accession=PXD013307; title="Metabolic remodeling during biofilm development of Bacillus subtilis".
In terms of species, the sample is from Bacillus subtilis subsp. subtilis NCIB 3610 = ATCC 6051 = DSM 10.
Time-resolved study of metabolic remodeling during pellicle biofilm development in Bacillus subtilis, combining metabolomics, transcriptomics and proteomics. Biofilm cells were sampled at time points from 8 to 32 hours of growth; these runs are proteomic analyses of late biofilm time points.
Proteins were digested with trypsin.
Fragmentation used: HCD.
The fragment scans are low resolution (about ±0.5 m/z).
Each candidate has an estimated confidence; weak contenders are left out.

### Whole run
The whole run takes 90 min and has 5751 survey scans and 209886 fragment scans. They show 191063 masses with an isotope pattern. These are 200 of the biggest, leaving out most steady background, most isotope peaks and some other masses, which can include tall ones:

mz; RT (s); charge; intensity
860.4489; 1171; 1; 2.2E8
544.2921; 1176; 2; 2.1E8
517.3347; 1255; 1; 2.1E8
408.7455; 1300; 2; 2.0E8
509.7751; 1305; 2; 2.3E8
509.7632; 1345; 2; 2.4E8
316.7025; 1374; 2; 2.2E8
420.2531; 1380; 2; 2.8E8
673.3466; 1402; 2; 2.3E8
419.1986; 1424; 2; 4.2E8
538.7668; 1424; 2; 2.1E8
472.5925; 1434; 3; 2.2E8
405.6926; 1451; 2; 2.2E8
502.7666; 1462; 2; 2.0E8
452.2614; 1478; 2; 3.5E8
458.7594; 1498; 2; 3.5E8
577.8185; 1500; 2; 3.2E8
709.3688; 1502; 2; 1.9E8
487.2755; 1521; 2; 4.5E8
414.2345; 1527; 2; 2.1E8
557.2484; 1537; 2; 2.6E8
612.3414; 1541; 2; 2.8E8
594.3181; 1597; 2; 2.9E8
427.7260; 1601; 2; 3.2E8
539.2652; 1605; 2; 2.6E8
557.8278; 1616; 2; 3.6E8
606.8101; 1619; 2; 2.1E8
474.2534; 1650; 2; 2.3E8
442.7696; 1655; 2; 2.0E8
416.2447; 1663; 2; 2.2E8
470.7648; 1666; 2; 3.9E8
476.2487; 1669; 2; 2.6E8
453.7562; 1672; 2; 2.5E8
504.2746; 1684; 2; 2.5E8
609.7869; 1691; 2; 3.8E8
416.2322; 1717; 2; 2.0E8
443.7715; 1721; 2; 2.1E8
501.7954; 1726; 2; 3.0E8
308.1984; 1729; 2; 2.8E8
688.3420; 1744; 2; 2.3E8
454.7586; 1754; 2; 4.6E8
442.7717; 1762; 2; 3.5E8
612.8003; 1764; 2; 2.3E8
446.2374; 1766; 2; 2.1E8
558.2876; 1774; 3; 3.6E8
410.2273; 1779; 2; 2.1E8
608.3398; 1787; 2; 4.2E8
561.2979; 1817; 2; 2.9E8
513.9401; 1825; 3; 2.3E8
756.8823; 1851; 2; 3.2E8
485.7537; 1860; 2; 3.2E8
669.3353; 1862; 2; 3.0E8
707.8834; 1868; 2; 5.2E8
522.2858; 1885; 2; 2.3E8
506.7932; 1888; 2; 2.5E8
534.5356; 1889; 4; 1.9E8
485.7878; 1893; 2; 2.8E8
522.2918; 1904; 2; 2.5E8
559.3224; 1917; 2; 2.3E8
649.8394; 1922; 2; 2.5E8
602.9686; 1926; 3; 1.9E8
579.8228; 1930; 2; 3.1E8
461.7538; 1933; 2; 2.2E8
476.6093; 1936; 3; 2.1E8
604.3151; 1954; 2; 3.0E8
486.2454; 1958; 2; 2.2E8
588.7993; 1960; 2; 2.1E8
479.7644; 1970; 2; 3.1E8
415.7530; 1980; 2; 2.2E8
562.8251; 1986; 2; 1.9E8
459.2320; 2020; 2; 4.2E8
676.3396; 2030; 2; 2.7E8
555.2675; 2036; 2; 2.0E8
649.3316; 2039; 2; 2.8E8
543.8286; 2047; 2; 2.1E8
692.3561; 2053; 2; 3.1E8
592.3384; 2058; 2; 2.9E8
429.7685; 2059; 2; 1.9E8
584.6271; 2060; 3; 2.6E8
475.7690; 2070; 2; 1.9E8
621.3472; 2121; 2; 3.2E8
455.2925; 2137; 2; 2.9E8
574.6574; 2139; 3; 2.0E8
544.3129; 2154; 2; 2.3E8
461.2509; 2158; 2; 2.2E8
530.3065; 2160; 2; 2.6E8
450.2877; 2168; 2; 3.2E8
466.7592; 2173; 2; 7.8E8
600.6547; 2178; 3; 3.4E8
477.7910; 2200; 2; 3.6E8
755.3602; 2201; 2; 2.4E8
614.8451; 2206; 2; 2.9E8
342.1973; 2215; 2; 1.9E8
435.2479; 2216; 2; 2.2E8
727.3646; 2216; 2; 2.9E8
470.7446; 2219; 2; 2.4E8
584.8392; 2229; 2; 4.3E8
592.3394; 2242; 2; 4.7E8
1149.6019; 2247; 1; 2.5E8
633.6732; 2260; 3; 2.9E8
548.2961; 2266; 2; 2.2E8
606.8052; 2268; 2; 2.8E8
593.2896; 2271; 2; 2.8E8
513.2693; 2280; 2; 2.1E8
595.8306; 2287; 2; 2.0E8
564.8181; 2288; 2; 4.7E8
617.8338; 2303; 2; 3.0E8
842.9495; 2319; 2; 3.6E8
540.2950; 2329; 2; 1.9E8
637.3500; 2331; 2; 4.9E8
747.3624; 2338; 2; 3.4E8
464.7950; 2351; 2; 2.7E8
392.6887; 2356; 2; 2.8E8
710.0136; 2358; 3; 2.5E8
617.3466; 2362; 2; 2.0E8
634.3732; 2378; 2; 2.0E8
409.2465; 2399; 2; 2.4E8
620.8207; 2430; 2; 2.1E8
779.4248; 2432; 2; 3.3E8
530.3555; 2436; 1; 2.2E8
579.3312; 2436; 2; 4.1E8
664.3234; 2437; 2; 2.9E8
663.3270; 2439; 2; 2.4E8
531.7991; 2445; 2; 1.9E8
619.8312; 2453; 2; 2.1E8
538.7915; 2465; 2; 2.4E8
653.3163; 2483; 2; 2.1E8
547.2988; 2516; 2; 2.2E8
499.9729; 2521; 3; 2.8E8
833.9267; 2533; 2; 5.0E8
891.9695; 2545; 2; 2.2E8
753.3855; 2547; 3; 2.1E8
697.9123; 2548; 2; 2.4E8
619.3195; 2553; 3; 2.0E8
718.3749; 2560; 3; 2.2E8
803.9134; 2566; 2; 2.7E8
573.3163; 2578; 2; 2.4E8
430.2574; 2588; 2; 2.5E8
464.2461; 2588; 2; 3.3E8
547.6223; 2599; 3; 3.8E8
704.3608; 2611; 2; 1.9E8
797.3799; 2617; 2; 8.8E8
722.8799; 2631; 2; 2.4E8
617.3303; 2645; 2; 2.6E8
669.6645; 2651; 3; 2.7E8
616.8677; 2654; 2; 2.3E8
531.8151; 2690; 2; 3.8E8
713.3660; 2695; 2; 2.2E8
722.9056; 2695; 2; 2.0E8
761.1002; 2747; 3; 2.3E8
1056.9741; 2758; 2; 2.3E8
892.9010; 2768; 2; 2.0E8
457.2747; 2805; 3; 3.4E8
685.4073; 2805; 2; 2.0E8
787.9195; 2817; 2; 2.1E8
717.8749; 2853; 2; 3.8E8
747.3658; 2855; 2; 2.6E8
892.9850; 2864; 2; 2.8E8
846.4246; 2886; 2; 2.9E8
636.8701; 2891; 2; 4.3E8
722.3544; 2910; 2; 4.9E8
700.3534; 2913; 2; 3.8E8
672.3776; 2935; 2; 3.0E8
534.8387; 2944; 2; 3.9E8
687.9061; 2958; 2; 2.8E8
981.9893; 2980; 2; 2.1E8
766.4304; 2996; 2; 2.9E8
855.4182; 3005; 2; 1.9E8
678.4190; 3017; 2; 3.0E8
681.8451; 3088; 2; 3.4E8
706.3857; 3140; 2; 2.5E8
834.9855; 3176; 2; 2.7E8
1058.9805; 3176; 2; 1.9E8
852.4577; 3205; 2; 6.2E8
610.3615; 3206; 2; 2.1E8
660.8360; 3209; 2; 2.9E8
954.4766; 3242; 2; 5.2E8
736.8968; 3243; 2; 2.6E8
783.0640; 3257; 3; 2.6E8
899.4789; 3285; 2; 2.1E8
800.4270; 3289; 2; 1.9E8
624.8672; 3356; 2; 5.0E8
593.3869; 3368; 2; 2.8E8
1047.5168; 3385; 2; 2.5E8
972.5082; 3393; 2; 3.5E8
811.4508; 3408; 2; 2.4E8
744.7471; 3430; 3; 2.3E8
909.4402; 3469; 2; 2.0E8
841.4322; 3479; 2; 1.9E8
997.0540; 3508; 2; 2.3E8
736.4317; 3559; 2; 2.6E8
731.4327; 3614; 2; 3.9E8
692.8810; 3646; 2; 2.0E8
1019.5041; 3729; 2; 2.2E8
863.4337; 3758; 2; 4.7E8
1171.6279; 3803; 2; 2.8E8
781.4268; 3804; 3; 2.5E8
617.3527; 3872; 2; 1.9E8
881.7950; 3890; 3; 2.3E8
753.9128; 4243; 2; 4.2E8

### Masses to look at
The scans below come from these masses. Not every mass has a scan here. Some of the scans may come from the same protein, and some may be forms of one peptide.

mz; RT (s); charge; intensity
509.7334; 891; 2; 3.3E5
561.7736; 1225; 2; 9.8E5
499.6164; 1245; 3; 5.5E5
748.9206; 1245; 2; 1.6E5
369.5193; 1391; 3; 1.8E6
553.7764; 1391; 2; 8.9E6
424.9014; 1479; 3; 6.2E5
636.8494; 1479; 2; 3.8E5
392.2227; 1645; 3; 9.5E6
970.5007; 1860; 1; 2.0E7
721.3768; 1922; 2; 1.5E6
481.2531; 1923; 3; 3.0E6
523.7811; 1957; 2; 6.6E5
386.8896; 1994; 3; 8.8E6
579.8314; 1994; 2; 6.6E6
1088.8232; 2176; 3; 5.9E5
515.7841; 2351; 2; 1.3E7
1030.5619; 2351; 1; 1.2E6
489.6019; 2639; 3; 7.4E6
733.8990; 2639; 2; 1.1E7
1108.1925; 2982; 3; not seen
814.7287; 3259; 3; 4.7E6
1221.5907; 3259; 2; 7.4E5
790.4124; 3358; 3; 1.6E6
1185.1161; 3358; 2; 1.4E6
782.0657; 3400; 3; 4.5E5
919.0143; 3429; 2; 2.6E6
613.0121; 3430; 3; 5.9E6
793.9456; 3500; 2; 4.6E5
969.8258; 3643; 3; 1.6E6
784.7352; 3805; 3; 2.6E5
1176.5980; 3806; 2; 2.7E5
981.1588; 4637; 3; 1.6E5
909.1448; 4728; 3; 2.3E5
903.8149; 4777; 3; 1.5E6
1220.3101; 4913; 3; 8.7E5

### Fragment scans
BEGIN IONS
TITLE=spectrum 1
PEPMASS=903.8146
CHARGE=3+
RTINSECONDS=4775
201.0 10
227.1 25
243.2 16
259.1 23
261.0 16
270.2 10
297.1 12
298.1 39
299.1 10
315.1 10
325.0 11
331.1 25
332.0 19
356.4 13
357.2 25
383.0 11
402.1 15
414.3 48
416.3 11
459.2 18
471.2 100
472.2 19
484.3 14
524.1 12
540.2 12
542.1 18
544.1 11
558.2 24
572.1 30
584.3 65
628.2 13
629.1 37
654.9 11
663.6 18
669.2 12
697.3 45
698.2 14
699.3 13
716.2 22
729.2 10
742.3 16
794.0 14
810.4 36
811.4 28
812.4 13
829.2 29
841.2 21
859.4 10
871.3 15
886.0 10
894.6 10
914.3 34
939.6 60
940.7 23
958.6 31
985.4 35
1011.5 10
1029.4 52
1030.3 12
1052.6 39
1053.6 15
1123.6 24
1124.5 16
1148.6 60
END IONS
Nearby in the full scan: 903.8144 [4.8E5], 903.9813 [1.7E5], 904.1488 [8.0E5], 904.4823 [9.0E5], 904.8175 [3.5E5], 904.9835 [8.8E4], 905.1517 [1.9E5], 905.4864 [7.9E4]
First choice: MAQAGIGSIEAPEAMEALELLLGGPLK [0.99]
Peak assignments:
m/z 357.2: y3
m/z 414.3: y4
m/z 471.2: y5
m/z 584.3: y6
m/z 697.3: y7
m/z 810.4: y8
m/z 939.6: y9
m/z 1052.6: y10
m/z 1123.6: y11
m/z 331.1: b3
m/z 402.1: b4
m/z 459.2: b5
m/z 716.2: b8
m/z 1029.4: b11
m/z 628.2: b13 2+
m/z 729.2: b15 2+
m/z 794.0: b16 2+
m/z 886.0: b18 2+
m/z 1148.6: b23 2+
m/z 654.9: b14-H2O 2+
m/z 829.2: b9 or b17 2+
m/z 472.2: y5 13C
m/z 940.7: y9 13C
m/z 1030.3: b11 13C
m/z 1053.6: y10 13C
m/z 1124.5: y11 13C

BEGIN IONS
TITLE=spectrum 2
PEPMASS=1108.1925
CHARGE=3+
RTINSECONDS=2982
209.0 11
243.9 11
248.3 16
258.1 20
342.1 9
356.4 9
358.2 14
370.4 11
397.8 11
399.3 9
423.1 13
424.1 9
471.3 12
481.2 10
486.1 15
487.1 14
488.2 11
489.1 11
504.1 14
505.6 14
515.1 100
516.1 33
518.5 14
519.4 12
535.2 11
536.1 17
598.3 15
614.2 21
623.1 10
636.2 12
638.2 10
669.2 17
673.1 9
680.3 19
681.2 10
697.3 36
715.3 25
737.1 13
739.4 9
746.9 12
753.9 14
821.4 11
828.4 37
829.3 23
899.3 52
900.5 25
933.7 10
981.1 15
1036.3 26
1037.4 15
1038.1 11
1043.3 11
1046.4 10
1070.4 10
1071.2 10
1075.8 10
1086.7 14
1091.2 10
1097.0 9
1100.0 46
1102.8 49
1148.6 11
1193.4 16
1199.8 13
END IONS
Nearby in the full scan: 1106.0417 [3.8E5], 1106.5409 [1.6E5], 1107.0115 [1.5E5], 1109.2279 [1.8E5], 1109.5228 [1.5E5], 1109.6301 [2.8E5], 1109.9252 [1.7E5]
First choice: QFVELQHDYNSYFC[Carbamidomethyl]IVDQHAITVPQDR [0.90]
Peak assignments:
m/z 515.1: y4
m/z 614.2: y5
m/z 715.3: y6
m/z 828.4: y7
m/z 899.3: y8
m/z 1036.3: y9
m/z 504.1: b4
m/z 697.3: y6-H2O
m/z 486.1: b4-H2O
m/z 258.1: y4 2+ or b2-H2O
m/z 358.2: y6 2+ or b3-NH3
m/z 516.1: y4 13C
m/z 829.3: y7 13C
m/z 900.5: y8 13C
m/z 1037.4: y9 13C

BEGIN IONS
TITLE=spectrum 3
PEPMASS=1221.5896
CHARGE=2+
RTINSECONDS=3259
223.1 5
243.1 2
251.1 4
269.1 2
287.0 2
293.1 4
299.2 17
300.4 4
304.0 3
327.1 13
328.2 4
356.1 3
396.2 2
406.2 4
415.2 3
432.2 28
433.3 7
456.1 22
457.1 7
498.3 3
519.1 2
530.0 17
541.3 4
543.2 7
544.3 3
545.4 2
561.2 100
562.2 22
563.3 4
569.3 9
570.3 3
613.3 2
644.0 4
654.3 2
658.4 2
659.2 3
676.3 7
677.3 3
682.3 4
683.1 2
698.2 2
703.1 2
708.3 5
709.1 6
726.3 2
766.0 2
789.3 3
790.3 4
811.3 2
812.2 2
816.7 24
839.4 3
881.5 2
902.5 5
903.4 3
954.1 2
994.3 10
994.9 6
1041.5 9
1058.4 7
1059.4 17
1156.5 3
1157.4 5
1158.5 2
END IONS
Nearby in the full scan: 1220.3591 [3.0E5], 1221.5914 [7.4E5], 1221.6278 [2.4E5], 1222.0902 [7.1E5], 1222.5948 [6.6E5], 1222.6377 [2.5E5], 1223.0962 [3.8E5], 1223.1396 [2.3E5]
First choice: YYELIESEELDRILDEGAER [0.99]
Peak assignments:
m/z 304.0: y2
m/z 432.2: y4
m/z 561.2: y5
m/z 676.3: y6
m/z 789.3: y7
m/z 902.5: y8
m/z 644.0: y11 2+
m/z 708.3: y12 2+
m/z 816.7: y14 2+
m/z 994.3: y17 2+
m/z 327.1: b2
m/z 456.1: b3
m/z 569.3: b4
m/z 682.3: b5
m/z 811.3: b6
m/z 1156.5: b9
m/z 415.2: y4-NH3
m/z 543.2: y5-H2O
m/z 659.2: y6-NH3
m/z 1041.5: y9-NH3
m/z 299.2: a2
m/z 541.3: a4
m/z 654.3: a5
m/z 433.3: y4 13C
m/z 457.1: b3 13C
m/z 544.3: y5-H2O 13C
m/z 562.2: y5 13C
m/z 570.3: b4 13C
m/z 677.3: y6 13C
m/z 903.4: y8 13C

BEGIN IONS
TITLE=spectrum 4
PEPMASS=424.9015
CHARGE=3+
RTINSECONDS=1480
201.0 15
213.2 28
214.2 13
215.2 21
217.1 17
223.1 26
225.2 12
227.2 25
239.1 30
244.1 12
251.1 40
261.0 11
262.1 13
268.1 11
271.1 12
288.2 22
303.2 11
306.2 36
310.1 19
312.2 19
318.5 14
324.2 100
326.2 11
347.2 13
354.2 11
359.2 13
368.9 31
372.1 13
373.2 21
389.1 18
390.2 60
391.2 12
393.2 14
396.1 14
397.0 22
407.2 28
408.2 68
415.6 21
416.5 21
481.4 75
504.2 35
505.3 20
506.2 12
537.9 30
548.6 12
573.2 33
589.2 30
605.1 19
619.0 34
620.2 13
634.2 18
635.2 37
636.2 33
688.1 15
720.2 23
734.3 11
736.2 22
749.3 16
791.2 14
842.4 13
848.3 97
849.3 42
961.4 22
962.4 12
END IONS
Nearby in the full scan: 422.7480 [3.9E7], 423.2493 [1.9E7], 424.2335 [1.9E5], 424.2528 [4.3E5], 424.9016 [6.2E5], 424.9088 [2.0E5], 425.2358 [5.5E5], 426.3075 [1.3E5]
First choice: VVILGGDDNSRK [0.99]
Peak assignments:
m/z 303.2: y2
m/z 390.2: y3
m/z 504.2: y4
m/z 619.0: y5
m/z 310.1: y5 2+
m/z 734.3: y6
m/z 791.2: y7
m/z 396.1: y7 2+
m/z 848.3: y8
m/z 961.4: y9
m/z 481.4: y9 2+
m/z 537.9: y10 2+
m/z 312.2: b3
m/z 372.1: y3-H2O
m/z 407.2: b4-H2O
m/z 391.2: y3 13C
m/z 620.2: y5 13C
m/z 849.3: y8 13C
m/z 962.4: y9 13C

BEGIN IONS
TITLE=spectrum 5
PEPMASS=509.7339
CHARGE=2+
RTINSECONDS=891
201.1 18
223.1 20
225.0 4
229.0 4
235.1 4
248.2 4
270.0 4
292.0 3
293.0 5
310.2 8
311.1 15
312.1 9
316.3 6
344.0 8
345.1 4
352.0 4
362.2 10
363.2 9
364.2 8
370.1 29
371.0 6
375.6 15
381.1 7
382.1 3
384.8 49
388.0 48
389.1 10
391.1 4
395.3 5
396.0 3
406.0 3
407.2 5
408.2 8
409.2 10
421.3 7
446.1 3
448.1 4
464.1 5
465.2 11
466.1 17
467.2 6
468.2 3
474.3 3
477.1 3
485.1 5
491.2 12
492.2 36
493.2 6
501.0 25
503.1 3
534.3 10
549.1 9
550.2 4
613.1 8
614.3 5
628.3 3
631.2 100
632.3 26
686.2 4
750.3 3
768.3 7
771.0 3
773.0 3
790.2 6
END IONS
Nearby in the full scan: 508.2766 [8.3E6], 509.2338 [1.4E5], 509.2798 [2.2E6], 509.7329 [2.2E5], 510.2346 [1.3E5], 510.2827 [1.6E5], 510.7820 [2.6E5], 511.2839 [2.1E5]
First choice: SYHPGDNTK [0.99]
Peak assignments:
m/z 248.2: y2
m/z 362.2: y3
m/z 534.3: y5
m/z 631.2: y6
m/z 768.3: y7
m/z 384.8: y7 2+
m/z 466.1: y8 2+
m/z 388.0: b3
m/z 485.1: b4
m/z 750.3: y7-H2O
m/z 370.1: b3-H2O
m/z 223.1: a2
m/z 501.0: p-H2O 2+
m/z 371.0: b3-H2O 13C
m/z 389.1: b3 13C
m/z 632.3: y6 13C

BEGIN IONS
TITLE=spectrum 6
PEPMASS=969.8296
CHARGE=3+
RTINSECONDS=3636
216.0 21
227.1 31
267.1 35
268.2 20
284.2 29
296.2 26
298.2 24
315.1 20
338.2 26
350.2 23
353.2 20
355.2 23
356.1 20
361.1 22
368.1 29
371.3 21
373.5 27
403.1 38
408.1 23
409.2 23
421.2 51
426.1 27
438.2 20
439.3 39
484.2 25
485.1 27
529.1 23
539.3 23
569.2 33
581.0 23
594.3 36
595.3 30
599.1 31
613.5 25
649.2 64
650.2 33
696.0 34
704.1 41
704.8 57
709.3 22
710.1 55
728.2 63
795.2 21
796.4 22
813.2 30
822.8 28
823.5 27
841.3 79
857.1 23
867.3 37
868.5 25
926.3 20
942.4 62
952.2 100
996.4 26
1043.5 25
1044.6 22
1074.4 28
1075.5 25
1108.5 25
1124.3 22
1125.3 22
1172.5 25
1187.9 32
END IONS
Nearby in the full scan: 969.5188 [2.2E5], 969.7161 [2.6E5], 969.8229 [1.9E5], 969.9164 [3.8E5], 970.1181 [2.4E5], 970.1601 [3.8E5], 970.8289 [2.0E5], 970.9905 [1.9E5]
First choice: KYEDLPLSQLLSLPADQEGNTWAYR [0.90]
Peak assignments:
m/z 338.2: y2
m/z 298.2: y4 2+
m/z 867.3: y7
m/z 996.4: y8
m/z 1124.3: y9
m/z 704.1: y12 2+
m/z 421.2: b3
m/z 649.2: b5
m/z 373.5: b6 2+
m/z 1074.4: b9
m/z 594.3: b10 2+
m/z 403.1: b3-H2O
m/z 841.3: b7-H2O
m/z 650.2: b5 13C
m/z 868.5: y7 13C

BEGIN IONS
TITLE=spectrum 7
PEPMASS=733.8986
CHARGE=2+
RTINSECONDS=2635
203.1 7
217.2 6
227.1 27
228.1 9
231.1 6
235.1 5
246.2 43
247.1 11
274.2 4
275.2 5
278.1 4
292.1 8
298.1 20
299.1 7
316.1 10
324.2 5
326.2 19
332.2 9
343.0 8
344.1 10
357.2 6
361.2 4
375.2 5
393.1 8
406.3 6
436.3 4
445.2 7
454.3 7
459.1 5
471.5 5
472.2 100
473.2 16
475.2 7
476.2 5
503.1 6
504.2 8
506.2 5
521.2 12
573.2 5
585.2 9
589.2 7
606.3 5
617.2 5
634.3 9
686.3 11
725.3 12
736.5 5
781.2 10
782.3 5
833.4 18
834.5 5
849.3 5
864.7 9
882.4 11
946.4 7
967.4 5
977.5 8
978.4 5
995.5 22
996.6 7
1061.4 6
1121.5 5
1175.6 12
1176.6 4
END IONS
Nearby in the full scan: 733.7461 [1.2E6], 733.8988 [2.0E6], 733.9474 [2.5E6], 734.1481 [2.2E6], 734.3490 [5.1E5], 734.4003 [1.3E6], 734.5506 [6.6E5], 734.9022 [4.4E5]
First choice: KYNDIFTIPEVK [0.99]
Peak assignments:
m/z 246.2: y2
m/z 375.2: y3
m/z 472.2: y4
m/z 585.2: y5
m/z 686.3: y6
m/z 344.1: y6 2+
m/z 833.4: y7
m/z 946.4: y8
m/z 1175.6: y10
m/z 292.1: b2
m/z 406.3: b3
m/z 521.2: b4
m/z 634.3: b5
m/z 882.4: b7
m/z 995.5: b8
m/z 357.2: y3-H2O
m/z 454.3: y4-H2O
m/z 274.2: b2-H2O
m/z 275.2: b2-NH3
m/z 503.1: b4-H2O
m/z 504.2: b4-NH3
m/z 617.2: b5-NH3
m/z 977.5: b8-H2O
m/z 606.3: a5
m/z 473.2: y4 13C
m/z 834.5: y7 13C
m/z 996.6: b8 13C
m/z 1176.6: y10 13C

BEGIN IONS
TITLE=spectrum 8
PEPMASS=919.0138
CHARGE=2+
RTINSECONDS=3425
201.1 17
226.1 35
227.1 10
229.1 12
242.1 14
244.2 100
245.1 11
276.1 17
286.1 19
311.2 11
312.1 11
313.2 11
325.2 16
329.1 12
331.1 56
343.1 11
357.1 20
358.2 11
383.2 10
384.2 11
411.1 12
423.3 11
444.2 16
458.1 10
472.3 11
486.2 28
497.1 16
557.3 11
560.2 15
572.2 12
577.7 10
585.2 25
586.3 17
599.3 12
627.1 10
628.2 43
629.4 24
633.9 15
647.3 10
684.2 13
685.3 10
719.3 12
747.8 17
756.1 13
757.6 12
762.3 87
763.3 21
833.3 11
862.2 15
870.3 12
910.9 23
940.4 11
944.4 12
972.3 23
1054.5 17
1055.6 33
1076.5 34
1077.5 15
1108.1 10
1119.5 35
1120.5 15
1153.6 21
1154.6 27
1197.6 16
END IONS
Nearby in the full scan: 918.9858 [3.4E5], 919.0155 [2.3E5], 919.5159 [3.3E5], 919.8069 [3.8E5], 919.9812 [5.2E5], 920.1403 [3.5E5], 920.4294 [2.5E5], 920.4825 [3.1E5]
First choice: GDLAEVVVNALKPIQDR [0.99]
Peak assignments:
m/z 628.2: y5
m/z 940.4: y8
m/z 1054.5: y9
m/z 1153.6: y10
m/z 286.1: b3
m/z 357.1: b4
m/z 486.2: b5
m/z 585.2: b6
m/z 684.2: b7
m/z 329.1: a4
m/z 557.3: a6

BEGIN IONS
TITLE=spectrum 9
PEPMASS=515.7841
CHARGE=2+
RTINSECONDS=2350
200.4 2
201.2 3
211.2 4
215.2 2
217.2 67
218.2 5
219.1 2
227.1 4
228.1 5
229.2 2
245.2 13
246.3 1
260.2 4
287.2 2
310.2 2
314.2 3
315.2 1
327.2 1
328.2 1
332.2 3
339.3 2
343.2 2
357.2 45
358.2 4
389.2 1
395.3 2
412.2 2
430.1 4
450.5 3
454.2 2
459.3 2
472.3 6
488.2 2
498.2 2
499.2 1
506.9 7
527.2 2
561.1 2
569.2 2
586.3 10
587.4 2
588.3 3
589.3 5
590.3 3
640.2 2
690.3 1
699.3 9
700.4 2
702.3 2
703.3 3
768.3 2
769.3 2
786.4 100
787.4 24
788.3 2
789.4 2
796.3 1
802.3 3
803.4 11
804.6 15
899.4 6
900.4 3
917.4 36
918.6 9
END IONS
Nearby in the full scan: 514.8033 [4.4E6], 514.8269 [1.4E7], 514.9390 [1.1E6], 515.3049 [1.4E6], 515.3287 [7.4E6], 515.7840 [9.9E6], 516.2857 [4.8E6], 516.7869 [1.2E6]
First choice: IMSLNDPLK [0.99]
Peak assignments:
m/z 260.2: y2
m/z 357.2: y3
m/z 472.3: y4
m/z 586.3: y5
m/z 699.3: y6
m/z 786.4: y7
m/z 917.4: y8
m/z 245.2: b2
m/z 332.2: b3
m/z 339.3: y3-H2O
m/z 769.3: y7-NH3
m/z 899.4: y8-H2O
m/z 227.1: b2-H2O
m/z 314.2: b3-H2O
m/z 217.2: a2
m/z 506.9: p-H2O 2+
m/z 358.2: y3 13C
m/z 587.4: y5 13C
m/z 700.4: y6 13C
m/z 787.4: y7 13C
m/z 918.6: y8 13C

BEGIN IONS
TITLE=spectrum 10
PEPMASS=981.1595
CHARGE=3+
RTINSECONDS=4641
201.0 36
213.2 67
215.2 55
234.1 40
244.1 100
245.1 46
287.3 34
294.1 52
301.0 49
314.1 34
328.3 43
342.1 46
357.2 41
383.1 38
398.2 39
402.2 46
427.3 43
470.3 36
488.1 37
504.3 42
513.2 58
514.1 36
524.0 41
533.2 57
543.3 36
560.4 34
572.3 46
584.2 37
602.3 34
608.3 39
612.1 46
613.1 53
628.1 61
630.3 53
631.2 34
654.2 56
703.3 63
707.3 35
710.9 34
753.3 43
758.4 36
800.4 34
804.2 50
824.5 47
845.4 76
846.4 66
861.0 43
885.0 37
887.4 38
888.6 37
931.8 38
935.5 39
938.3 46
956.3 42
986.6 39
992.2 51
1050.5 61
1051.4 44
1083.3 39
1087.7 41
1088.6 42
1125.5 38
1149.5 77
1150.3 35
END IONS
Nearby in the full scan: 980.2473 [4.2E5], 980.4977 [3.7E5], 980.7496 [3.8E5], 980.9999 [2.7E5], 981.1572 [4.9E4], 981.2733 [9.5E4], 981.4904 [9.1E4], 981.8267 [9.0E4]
First choice: not identified

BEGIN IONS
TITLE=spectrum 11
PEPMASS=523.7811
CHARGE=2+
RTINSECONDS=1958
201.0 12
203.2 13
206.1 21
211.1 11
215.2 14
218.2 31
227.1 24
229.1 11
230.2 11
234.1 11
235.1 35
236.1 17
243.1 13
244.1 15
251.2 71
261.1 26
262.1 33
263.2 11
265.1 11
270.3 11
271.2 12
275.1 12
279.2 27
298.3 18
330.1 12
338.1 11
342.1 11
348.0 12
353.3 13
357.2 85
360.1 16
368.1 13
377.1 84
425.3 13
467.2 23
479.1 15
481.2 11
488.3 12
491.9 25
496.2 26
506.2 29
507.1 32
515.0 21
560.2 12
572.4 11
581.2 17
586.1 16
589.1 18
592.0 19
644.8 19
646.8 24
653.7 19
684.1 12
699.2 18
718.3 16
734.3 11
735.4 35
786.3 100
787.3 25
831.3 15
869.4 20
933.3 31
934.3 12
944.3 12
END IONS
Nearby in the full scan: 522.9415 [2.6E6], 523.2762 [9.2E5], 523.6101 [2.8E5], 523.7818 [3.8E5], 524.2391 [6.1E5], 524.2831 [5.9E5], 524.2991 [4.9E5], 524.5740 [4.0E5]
Relative to scan 9, this peptide measures about 15.99 Da heavier. Recurring here: scan 9's y3, y5, y6 and y7. Shifted by that mass: that scan's b2 to 261.1, b3 to 348.0, y8 to 933.3.
First choice: IM[Oxidation]SLNDPLK [0.99]
Peak assignments:
m/z 357.2: y3
m/z 586.1: y5
m/z 699.2: y6
m/z 786.3: y7
m/z 933.3: y8
m/z 467.2: y8 2+
m/z 261.1: b2
m/z 348.0: b3
m/z 330.1: b3-H2O
m/z 243.1: y2-NH3 or b2-H2O
m/z 515.0: p-H2O 2+
m/z 934.3: y8 13C

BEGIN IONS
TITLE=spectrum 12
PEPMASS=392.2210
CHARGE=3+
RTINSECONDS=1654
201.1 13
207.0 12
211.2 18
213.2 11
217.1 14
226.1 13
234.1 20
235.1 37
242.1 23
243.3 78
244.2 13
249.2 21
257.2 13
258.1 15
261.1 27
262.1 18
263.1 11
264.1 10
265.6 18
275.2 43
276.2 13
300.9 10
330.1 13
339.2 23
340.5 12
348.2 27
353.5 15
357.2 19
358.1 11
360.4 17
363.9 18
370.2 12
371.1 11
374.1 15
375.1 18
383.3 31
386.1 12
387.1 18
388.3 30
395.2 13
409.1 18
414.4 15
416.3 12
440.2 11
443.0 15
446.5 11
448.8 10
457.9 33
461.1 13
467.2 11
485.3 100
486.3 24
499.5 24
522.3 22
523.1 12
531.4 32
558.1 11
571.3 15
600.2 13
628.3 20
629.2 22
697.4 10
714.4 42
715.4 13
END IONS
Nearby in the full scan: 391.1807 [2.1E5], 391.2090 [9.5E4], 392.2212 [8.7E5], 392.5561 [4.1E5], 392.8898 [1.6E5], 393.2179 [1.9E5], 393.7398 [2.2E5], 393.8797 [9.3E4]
Compared with scan 11, this peptide measures about 128.09 Da heavier. Shared peaks include that scan's b2 and b3. Shifted by that mass, divided by the ion's charge: that scan's y3 to 485.3 (y4 here), y5 to 714.4 (y6 here), y8 2+ to 531.4 (y9 2+ here).
First choice: IM[Oxidation]SLNDPLKK [0.99]
Peak assignments:
m/z 275.2: y2
m/z 388.3: y3
m/z 485.3: y4
m/z 243.3: y4 2+
m/z 300.9: y5 2+
m/z 714.4: y6
m/z 414.4: y7 2+
m/z 457.9: y8 2+
m/z 531.4: y9 2+
m/z 261.1: b2
m/z 348.2: b3
m/z 257.2: y2-H2O
m/z 258.1: y2-NH3
m/z 370.2: y3-H2O
m/z 330.1: b3-H2O
m/z 486.3: y4 13C
m/z 715.4: y6 13C

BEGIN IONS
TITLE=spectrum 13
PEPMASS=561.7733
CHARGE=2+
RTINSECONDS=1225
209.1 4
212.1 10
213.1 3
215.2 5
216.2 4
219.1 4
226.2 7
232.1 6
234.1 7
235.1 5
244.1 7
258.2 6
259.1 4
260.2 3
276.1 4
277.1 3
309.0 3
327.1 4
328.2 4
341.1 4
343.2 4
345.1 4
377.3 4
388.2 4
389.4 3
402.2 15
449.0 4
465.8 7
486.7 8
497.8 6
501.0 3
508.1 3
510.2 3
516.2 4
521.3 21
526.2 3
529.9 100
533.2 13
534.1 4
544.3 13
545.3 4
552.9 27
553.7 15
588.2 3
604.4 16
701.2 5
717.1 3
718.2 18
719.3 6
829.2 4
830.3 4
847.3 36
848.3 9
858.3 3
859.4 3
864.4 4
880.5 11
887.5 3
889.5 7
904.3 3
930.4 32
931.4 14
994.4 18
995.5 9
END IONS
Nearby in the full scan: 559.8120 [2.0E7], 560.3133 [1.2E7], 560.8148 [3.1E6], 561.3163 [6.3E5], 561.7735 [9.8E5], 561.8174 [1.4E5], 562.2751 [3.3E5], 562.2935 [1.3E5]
First choice: KM[Oxidation]ENAMGLGR [0.99]
Peak assignments:
m/z 232.1: y2
m/z 345.1: y3
m/z 402.2: y4
m/z 533.2: y5
m/z 604.4: y6
m/z 718.2: y7
m/z 847.3: y8
m/z 994.4: y9
m/z 276.1: b2
m/z 327.1: y3-H2O
m/z 516.2: y5-NH3
m/z 258.2: b2-H2O
m/z 388.2: b3-NH3
m/z 501.0: b4-H2O
m/z 930.4: b9-H2O
m/z 552.9: p-H2O 2+
m/z 534.1: y5 13C
m/z 719.3: y7 13C
m/z 848.3: y8 13C
m/z 995.5: y9 13C

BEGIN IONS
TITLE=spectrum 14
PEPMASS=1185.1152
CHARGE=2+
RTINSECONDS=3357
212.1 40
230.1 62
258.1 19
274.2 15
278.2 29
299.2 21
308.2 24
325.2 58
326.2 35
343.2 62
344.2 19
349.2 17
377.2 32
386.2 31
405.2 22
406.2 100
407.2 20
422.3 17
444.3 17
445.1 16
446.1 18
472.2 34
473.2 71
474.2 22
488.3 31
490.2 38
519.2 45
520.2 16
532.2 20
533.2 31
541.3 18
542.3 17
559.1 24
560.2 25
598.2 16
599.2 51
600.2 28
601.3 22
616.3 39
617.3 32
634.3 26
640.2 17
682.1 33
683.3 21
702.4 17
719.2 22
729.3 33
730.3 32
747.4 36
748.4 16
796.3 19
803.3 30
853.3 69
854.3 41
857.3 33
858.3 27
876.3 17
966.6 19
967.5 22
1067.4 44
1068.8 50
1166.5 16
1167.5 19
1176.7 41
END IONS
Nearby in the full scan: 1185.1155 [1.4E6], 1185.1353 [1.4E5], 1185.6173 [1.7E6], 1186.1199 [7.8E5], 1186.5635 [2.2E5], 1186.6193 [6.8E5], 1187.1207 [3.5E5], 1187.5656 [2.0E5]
First choice: QTIFSGIQPSGSVTLGNYIGAMK [0.99]
Peak assignments:
m/z 278.2: y2
m/z 349.2: y3
m/z 406.2: y4
m/z 519.2: y5
m/z 682.1: y6
m/z 796.3: y7
m/z 853.3: y8
m/z 966.6: y9
m/z 1067.4: y10
m/z 1166.5: y11
m/z 230.1: b2
m/z 343.2: b3
m/z 490.2: b4
m/z 634.3: b6
m/z 747.4: b7
m/z 212.1: b2-H2O
m/z 325.2: b3-H2O
m/z 472.2: b4-H2O
m/z 473.2: b4-NH3
m/z 559.1: b5-H2O
m/z 560.2: b5-NH3
m/z 616.3: b6-H2O
m/z 729.3: b7-H2O
m/z 857.3: b8-H2O
m/z 719.2: a7
m/z 407.2: y4 13C
m/z 474.2: b4-NH3 13C
m/z 520.2: y5 13C
m/z 748.4: b7 13C
m/z 854.3: y8 13C

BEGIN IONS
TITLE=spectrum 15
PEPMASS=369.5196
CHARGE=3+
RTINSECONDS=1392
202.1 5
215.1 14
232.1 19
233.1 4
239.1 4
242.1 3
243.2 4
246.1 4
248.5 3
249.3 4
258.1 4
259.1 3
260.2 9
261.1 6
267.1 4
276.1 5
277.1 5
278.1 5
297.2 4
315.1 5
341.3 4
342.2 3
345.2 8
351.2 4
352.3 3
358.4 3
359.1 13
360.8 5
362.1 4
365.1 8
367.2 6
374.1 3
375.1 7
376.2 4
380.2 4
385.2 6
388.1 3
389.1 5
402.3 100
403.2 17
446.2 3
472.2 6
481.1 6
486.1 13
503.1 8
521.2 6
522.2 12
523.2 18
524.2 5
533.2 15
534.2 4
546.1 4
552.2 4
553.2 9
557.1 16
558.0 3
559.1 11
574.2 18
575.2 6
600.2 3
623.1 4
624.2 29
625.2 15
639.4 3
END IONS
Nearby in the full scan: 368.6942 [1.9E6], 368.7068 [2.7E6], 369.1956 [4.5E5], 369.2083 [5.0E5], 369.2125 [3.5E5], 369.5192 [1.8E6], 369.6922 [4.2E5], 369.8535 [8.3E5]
Relative to scan 13, this peptide measures about 16.00 Da lighter. Recurring here: scan 13's y2, y3, y4 and y5. Moved by the same mass: that scan's b2 to 260.2.
First choice: KMENAMGLGR [0.99]
Peak assignments:
m/z 232.1: y2
m/z 345.2: y3
m/z 402.3: y4
m/z 533.2: y5
m/z 260.2: b2
m/z 389.1: b3
m/z 503.1: b4
m/z 574.2: b5
m/z 215.1: y2-NH3
m/z 242.1: b2-H2O
m/z 486.1: b4-NH3
m/z 403.2: y4 13C
m/z 534.2: y5 13C
m/z 575.2: b5 13C

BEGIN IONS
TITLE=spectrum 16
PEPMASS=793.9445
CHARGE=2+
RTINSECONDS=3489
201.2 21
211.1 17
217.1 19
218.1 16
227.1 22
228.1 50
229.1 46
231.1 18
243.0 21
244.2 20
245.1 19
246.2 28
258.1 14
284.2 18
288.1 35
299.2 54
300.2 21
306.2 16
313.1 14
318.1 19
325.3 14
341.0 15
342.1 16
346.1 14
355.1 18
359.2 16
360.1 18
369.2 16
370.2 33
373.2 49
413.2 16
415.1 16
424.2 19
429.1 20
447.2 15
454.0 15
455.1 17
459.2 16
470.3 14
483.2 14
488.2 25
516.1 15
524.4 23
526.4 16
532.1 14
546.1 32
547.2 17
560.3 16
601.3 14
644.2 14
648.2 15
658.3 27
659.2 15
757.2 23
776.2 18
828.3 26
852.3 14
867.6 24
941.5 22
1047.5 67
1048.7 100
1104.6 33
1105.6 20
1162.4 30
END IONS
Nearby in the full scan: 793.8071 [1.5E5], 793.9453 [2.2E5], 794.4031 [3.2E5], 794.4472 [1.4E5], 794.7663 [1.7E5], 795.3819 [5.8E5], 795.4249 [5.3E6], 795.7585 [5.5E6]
First choice: NLAALYLAVGLDPEK [0.99]
Peak assignments:
m/z 373.2: y3
m/z 488.2: y4
m/z 601.3: y5
m/z 658.3: y6
m/z 828.3: y8
m/z 941.5: y9
m/z 1104.6: y10
m/z 228.1: b2
m/z 299.2: b3
m/z 370.2: b4
m/z 483.2: b5
m/z 258.1: y2-H2O
m/z 211.1: b2-NH3
m/z 342.1: a4
m/z 659.2: y6 13C
m/z 1105.6: y10 13C

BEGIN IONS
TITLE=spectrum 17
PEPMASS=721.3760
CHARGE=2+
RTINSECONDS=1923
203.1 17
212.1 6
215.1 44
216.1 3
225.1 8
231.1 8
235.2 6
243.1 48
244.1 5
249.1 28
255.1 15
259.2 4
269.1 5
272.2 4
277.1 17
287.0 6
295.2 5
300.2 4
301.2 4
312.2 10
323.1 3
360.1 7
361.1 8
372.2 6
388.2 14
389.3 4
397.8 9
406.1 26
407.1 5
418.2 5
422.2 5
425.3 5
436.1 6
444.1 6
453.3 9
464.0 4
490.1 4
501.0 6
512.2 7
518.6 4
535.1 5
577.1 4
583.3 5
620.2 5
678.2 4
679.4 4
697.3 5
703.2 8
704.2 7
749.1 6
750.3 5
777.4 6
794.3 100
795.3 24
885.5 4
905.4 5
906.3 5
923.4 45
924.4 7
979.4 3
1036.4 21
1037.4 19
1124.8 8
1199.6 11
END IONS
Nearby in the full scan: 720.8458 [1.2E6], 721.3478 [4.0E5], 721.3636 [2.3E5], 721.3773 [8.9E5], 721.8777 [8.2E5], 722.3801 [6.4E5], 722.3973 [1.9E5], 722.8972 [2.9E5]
First choice: ELYIEPNASIHR [0.99]
Peak assignments:
m/z 312.2: y2
m/z 425.3: y3
m/z 512.2: y4
m/z 583.3: y5
m/z 697.3: y6
m/z 794.3: y7
m/z 397.8: y7 2+
m/z 923.4: y8
m/z 1036.4: y9
m/z 1199.6: y10
m/z 243.1: b2
m/z 406.1: b3
m/z 295.2: y2-NH3
m/z 679.4: y6-H2O
m/z 777.4: y7-NH3
m/z 905.4: y8-H2O
m/z 906.3: y8-NH3
m/z 453.3: y8-H2O 2+
m/z 225.1: b2-H2O
m/z 388.2: b3-H2O
m/z 215.1: a2
m/z 620.2: a5
m/z 389.3: b3-H2O 13C
m/z 407.1: b3 13C
m/z 795.3: y7 13C
m/z 924.4: y8 13C

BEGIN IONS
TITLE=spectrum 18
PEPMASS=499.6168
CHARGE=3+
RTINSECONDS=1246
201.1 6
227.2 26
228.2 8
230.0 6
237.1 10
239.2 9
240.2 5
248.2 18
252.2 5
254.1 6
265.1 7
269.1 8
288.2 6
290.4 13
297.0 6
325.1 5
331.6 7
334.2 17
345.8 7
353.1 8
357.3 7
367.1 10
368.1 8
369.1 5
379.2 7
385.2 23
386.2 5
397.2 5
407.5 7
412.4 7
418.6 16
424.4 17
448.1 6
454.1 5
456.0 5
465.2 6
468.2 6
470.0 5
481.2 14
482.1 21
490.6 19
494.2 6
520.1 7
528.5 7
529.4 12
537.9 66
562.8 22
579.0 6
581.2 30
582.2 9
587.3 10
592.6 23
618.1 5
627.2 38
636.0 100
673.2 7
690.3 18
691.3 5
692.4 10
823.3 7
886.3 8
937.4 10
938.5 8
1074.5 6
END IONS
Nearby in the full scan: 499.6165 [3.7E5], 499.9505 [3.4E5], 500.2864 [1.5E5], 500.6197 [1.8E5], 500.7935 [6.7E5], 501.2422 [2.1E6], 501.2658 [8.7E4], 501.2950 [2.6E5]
First choice: LIPVHNNQPVHTK [0.99]
Peak assignments:
m/z 248.2: y2
m/z 385.2: y3
m/z 581.2: y5
m/z 237.1: y6 3+
m/z 412.4: y7 2+
m/z 937.4: y8
m/z 1074.5: y9
m/z 537.9: y9 2+
m/z 587.3: y10 2+
m/z 636.0: y11 2+
m/z 424.4: y11 3+
m/z 227.2: b2
m/z 692.4: y12 2+ or y6-NH3
m/z 386.2: y3 13C
m/z 582.2: y5 13C
m/z 938.5: y8 13C

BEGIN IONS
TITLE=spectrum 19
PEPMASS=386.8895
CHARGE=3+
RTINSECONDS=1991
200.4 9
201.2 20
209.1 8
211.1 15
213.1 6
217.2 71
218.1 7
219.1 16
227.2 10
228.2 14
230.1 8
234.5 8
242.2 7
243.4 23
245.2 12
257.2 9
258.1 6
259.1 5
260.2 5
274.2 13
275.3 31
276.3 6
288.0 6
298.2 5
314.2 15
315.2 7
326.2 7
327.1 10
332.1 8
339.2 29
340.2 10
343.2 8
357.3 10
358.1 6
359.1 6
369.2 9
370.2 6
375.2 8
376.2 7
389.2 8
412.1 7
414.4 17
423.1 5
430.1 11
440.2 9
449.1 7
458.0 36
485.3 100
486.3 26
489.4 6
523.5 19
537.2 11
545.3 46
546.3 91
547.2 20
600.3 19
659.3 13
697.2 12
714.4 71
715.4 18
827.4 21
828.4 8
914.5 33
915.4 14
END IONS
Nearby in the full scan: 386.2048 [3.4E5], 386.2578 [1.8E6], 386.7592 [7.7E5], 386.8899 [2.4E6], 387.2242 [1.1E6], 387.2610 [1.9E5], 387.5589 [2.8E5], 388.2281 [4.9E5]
Compared with scan 12, this peptide measures about 15.99 Da lighter. Shared peaks include that scan's y2, y4, y4 2+, y6, y7 2+ and y8 2+. Moved by the same mass, divided by the ion's charge: scan 12's b2 to 245.2, b3 to 332.1, y9 2+ to 523.5.
First choice: IMSLNDPLKK [0.99]
Peak assignments:
m/z 275.3: y2
m/z 485.3: y4
m/z 243.4: y4 2+
m/z 600.3: y5
m/z 714.4: y6
m/z 827.4: y7
m/z 414.4: y7 2+
m/z 914.5: y8
m/z 458.0: y8 2+
m/z 523.5: y9 2+
m/z 245.2: b2
m/z 332.1: b3
m/z 257.2: y2-H2O
m/z 314.2: b3-H2O
m/z 217.2: a2
m/z 486.3: y4 13C
m/z 715.4: y6 13C
m/z 828.4: y7 13C
m/z 915.4: y8 13C

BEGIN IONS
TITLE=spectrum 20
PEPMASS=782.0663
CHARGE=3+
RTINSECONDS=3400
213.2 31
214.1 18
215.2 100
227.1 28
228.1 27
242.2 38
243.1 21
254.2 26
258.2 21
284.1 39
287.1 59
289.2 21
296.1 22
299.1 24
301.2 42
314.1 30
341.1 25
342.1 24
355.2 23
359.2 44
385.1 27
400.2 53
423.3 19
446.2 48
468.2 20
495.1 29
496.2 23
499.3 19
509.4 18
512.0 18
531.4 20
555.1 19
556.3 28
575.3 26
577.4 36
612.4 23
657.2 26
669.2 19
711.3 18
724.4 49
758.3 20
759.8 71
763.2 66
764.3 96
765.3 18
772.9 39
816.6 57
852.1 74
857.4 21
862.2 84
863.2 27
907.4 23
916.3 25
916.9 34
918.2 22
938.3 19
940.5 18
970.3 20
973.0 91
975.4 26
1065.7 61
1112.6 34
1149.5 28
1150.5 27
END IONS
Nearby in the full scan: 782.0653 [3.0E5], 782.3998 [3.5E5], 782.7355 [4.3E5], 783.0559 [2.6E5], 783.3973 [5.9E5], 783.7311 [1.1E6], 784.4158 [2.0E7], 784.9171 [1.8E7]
First choice: ITGQLEALGSFDHIVWMSPSR [0.99]
Peak assignments:
m/z 359.2: y3
m/z 446.2: y4
m/z 577.4: y5
m/z 289.2: y5 2+
m/z 763.2: y6
m/z 862.2: y7
m/z 975.4: y8
m/z 1112.6: y9
m/z 759.8: y13 2+
m/z 816.6: y14 2+
m/z 852.1: y15 2+
m/z 916.9: y16 2+
m/z 973.0: y17 2+
m/z 1065.7: y19 2+
m/z 215.2: b2
m/z 400.2: b4
m/z 970.3: b10
m/z 341.1: y3-H2O
m/z 254.2: b3-H2O
m/z 863.2: y7 13C

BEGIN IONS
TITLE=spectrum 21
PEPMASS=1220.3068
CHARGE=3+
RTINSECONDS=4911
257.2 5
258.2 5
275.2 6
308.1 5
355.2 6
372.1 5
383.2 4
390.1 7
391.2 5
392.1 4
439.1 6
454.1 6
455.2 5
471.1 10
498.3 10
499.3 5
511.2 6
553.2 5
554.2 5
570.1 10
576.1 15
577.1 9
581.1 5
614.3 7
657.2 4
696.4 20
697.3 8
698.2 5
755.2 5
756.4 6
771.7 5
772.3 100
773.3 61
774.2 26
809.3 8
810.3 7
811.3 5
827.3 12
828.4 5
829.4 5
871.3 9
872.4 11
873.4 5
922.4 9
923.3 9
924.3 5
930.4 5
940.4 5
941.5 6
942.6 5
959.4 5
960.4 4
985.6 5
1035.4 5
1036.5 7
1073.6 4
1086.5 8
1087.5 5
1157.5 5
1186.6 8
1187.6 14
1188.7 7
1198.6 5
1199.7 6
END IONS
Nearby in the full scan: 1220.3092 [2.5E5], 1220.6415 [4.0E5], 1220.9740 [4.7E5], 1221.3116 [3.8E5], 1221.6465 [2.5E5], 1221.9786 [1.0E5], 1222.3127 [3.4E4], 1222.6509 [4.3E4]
First choice: GNEAVVSGLLTYPPLMAADILLYGTDLVPVGEDQK [0.90]
Peak assignments:
m/z 275.2: y2
m/z 390.1: y3
m/z 576.1: y5
m/z 772.3: y7
m/z 871.3: y8
m/z 471.1: b5
m/z 570.1: b6
m/z 827.3: b9
m/z 940.4: b10
m/z 454.1: b5-NH3
m/z 553.2: b6-NH3
m/z 809.3: b9-H2O
m/z 922.4: b10-H2O
m/z 923.3: b10-NH3
m/z 1186.6: b12-H2O
m/z 773.3: y7 13C
m/z 828.4: b9 13C
m/z 924.3: b10-NH3 13C

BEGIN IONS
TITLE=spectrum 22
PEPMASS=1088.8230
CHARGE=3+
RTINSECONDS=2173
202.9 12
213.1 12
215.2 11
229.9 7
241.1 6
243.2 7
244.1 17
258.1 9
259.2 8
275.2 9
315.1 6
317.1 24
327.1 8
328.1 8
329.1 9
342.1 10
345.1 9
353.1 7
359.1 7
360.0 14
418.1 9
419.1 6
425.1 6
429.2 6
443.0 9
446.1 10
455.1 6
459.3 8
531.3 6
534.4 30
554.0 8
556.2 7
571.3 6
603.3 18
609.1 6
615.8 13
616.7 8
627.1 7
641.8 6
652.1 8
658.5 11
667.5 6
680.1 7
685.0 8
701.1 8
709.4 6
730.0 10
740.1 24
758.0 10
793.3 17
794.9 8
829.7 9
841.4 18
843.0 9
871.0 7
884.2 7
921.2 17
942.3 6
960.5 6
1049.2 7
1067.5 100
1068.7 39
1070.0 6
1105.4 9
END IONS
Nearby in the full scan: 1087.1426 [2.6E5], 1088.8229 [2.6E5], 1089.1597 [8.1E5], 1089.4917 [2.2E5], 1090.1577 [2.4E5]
First choice: MANETNDEAEQTEETIEVYPETHGSAIQK [0.90]
Peak assignments:
m/z 275.2: y2
m/z 459.3: y4
m/z 603.3: y6
m/z 841.4: y8
m/z 1067.5: y10
m/z 534.4: y10 2+
m/z 615.8: y11 2+
m/z 730.0: y13 2+
m/z 202.9: b2
m/z 317.1: b3
m/z 446.1: b4
m/z 1105.4: b10
m/z 258.1: y2-NH3
m/z 429.2: b4-NH3
m/z 418.1: a4

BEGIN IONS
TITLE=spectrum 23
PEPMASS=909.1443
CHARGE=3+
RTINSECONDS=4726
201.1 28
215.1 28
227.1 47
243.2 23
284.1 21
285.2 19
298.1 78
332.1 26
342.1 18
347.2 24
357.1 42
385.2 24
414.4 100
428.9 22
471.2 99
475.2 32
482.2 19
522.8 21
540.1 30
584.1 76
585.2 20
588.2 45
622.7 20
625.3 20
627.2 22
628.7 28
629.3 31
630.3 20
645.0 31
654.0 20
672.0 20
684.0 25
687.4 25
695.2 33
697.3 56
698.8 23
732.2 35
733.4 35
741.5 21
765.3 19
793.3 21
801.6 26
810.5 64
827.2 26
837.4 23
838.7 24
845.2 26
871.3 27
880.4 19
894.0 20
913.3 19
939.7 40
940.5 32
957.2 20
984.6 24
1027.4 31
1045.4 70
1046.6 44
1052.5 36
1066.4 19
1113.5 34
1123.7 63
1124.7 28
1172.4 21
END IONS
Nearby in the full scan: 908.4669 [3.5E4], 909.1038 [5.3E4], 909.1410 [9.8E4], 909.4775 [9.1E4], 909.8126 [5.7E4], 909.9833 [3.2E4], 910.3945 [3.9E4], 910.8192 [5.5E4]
Compared with scan 1, this peptide measures about 15.99 Da heavier. The peaks in common include that scan's y3, y5, y6, y7, y8, y9, y10 and y11. Shifted by that mass, divided by the ion's charge: that scan's b3 to 347.2, b5 to 475.2, b8 to 732.2, b11 to 1045.4, b18 2+ to 894.0.
First choice: M[Oxidation]AQAGIGSIEAPEAMEALELLLGGPLK [0.99]
Peak assignments:
m/z 357.1: y3
m/z 471.2: y5
m/z 584.1: y6
m/z 697.3: y7
m/z 810.5: y8
m/z 939.7: y9
m/z 1052.5: y10
m/z 1123.7: y11
m/z 347.2: b3
m/z 475.2: b5
m/z 588.2: b6
m/z 732.2: b8
m/z 845.2: b9
m/z 1045.4: b11
m/z 672.0: b14 2+
m/z 837.4: b17 2+
m/z 894.0: b18 2+
m/z 827.2: b9-H2O
m/z 1027.4: b11-H2O
m/z 585.2: y6 13C
m/z 1046.6: b11 13C
m/z 1124.7: y11 13C

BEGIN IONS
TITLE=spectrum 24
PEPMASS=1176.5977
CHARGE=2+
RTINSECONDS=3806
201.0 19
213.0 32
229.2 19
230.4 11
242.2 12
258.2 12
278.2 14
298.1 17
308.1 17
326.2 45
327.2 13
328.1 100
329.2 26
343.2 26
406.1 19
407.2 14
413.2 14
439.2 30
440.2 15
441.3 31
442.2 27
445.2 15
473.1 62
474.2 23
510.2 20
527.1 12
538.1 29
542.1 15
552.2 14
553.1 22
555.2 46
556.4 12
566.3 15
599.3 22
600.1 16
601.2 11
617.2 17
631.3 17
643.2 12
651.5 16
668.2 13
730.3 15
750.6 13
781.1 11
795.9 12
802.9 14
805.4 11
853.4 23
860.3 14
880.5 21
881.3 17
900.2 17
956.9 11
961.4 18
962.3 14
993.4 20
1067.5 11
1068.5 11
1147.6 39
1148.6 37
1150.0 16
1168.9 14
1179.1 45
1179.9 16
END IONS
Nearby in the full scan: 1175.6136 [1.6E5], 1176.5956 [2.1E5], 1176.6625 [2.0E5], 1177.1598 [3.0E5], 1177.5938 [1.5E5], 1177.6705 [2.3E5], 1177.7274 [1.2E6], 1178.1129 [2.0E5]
Against scan 14, the neutral mass is about 17.03 Da lighter. The peaks in common include that scan's y2, y4, y8 and y10. Moved by the same mass: that scan's b2 to 213.0, b3 to 326.2, b4 to 473.1, b6 to 617.2, b7 to 730.3.
First choice: [Gln->pyro-Glu]-QTIFSGIQPSGSVTLGNYIGAMK [0.90]
Peak assignments:
m/z 278.2: y2
m/z 406.1: y4
m/z 853.4: y8
m/z 1067.5: y10
m/z 213.0: b2
m/z 326.2: b3
m/z 473.1: b4
m/z 617.2: b6
m/z 730.3: b7
m/z 308.1: b3-H2O
m/z 542.1: b5-H2O
m/z 599.3: b6-H2O
m/z 298.1: a3
m/z 445.2: a4
m/z 474.2: b4 13C

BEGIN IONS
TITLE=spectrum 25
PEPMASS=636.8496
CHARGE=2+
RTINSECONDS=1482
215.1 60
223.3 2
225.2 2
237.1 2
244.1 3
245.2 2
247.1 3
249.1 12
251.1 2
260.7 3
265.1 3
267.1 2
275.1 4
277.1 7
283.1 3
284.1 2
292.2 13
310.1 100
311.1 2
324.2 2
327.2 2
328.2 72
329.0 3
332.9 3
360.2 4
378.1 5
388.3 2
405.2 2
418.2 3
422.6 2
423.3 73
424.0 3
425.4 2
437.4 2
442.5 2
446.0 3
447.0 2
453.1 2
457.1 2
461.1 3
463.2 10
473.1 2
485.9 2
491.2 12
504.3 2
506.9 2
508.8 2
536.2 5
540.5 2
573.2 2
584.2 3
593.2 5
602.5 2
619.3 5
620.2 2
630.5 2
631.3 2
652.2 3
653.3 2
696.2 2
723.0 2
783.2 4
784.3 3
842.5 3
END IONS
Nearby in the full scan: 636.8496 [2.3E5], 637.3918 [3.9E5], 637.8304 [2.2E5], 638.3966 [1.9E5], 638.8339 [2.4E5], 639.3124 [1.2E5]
First choice: VVILGGDDNSRK [0.90]
Peak assignments:
m/z 504.3: y4
m/z 619.3: y5
m/z 620.2: y5 13C

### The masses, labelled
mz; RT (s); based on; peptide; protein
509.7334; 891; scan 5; SYHPGDNTK; pksN
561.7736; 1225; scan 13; KM[Oxidation]ENAMGLGR; trpS
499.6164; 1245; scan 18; LIPVHNNQPVHTK; pksN
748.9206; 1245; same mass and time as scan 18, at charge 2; LIPVHNNQPVHTK; pksN
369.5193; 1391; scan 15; KMENAMGLGR; trpS
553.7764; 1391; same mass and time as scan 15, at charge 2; KMENAMGLGR; trpS
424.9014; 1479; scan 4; VVILGGDDNSRK; pksN
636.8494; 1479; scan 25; VVILGGDDNSRK; pksN
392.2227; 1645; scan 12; IM[Oxidation]SLNDPLKK; trpS
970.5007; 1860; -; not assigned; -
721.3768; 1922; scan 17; ELYIEPNASIHR; pksN
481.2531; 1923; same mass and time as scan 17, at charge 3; ELYIEPNASIHR; pksN
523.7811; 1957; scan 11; IM[Oxidation]SLNDPLK; trpS
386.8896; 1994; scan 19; IMSLNDPLKK; trpS
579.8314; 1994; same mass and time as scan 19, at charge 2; IMSLNDPLKK; trpS
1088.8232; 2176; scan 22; MANETNDEAEQTEETIEVYPETHGSAIQK; pksN
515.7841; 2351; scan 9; IMSLNDPLK; trpS
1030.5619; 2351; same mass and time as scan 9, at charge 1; IMSLNDPLK; trpS
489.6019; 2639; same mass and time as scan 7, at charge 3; KYNDIFTIPEVK; trpS
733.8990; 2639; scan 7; KYNDIFTIPEVK; trpS
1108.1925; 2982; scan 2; QFVELQHDYNSYFC[Carbamidomethyl]IVDQHAITVPQDR; trpS
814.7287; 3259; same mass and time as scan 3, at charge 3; YYELIESEELDRILDEGAER; trpS
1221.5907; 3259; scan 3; YYELIESEELDRILDEGAER; trpS
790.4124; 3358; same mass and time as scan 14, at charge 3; QTIFSGIQPSGSVTLGNYIGAMK; trpS
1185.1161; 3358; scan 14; QTIFSGIQPSGSVTLGNYIGAMK; trpS
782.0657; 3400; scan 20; ITGQLEALGSFDHIVWMSPSR; pksN
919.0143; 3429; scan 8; GDLAEVVVNALKPIQDR; trpS
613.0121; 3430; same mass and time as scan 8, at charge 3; GDLAEVVVNALKPIQDR; trpS
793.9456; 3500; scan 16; NLAALYLAVGLDPEK; trpS
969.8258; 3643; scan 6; KYEDLPLSQLLSLPADQEGNTWAYR; pksN
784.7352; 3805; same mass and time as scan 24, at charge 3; [Gln->pyro-Glu]-QTIFSGIQPSGSVTLGNYIGAMK; trpS
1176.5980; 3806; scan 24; [Gln->pyro-Glu]-QTIFSGIQPSGSVTLGNYIGAMK; trpS
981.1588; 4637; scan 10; not assigned; -
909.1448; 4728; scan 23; M[Oxidation]AQAGIGSIEAPEAMEALELLLGGPLK; pksN
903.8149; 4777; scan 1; MAQAGIGSIEAPEAMEALELLLGGPLK; pksN
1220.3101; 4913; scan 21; GNEAVVSGLLTYPPLMAADILLYGTDLVPVGEDQK; trpS

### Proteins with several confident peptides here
- Scans 1, 4, 5, 6, 17, 18, 20, 22, 23 and 25: 8 peptides of Polyketide synthase PksN (pksN, O31782). These scans cover residues 5029-5040, 5051-5083, 5169-5193, 5202-5214, 5411-5437, 5444-5472 and 5475-5483 of its 5488 residues.
- Scans 2, 3, 7, 8, 9, 11, 12, 13, 14, 15, 16, 19, 21 and 24: 10 peptides of Tryptophan--tRNA ligase (trpS, P21656). These scans cover residues 3-52, 61-75, 115-149, 165-176, 184-193, 271-307 and 318-327 of its 330 residues.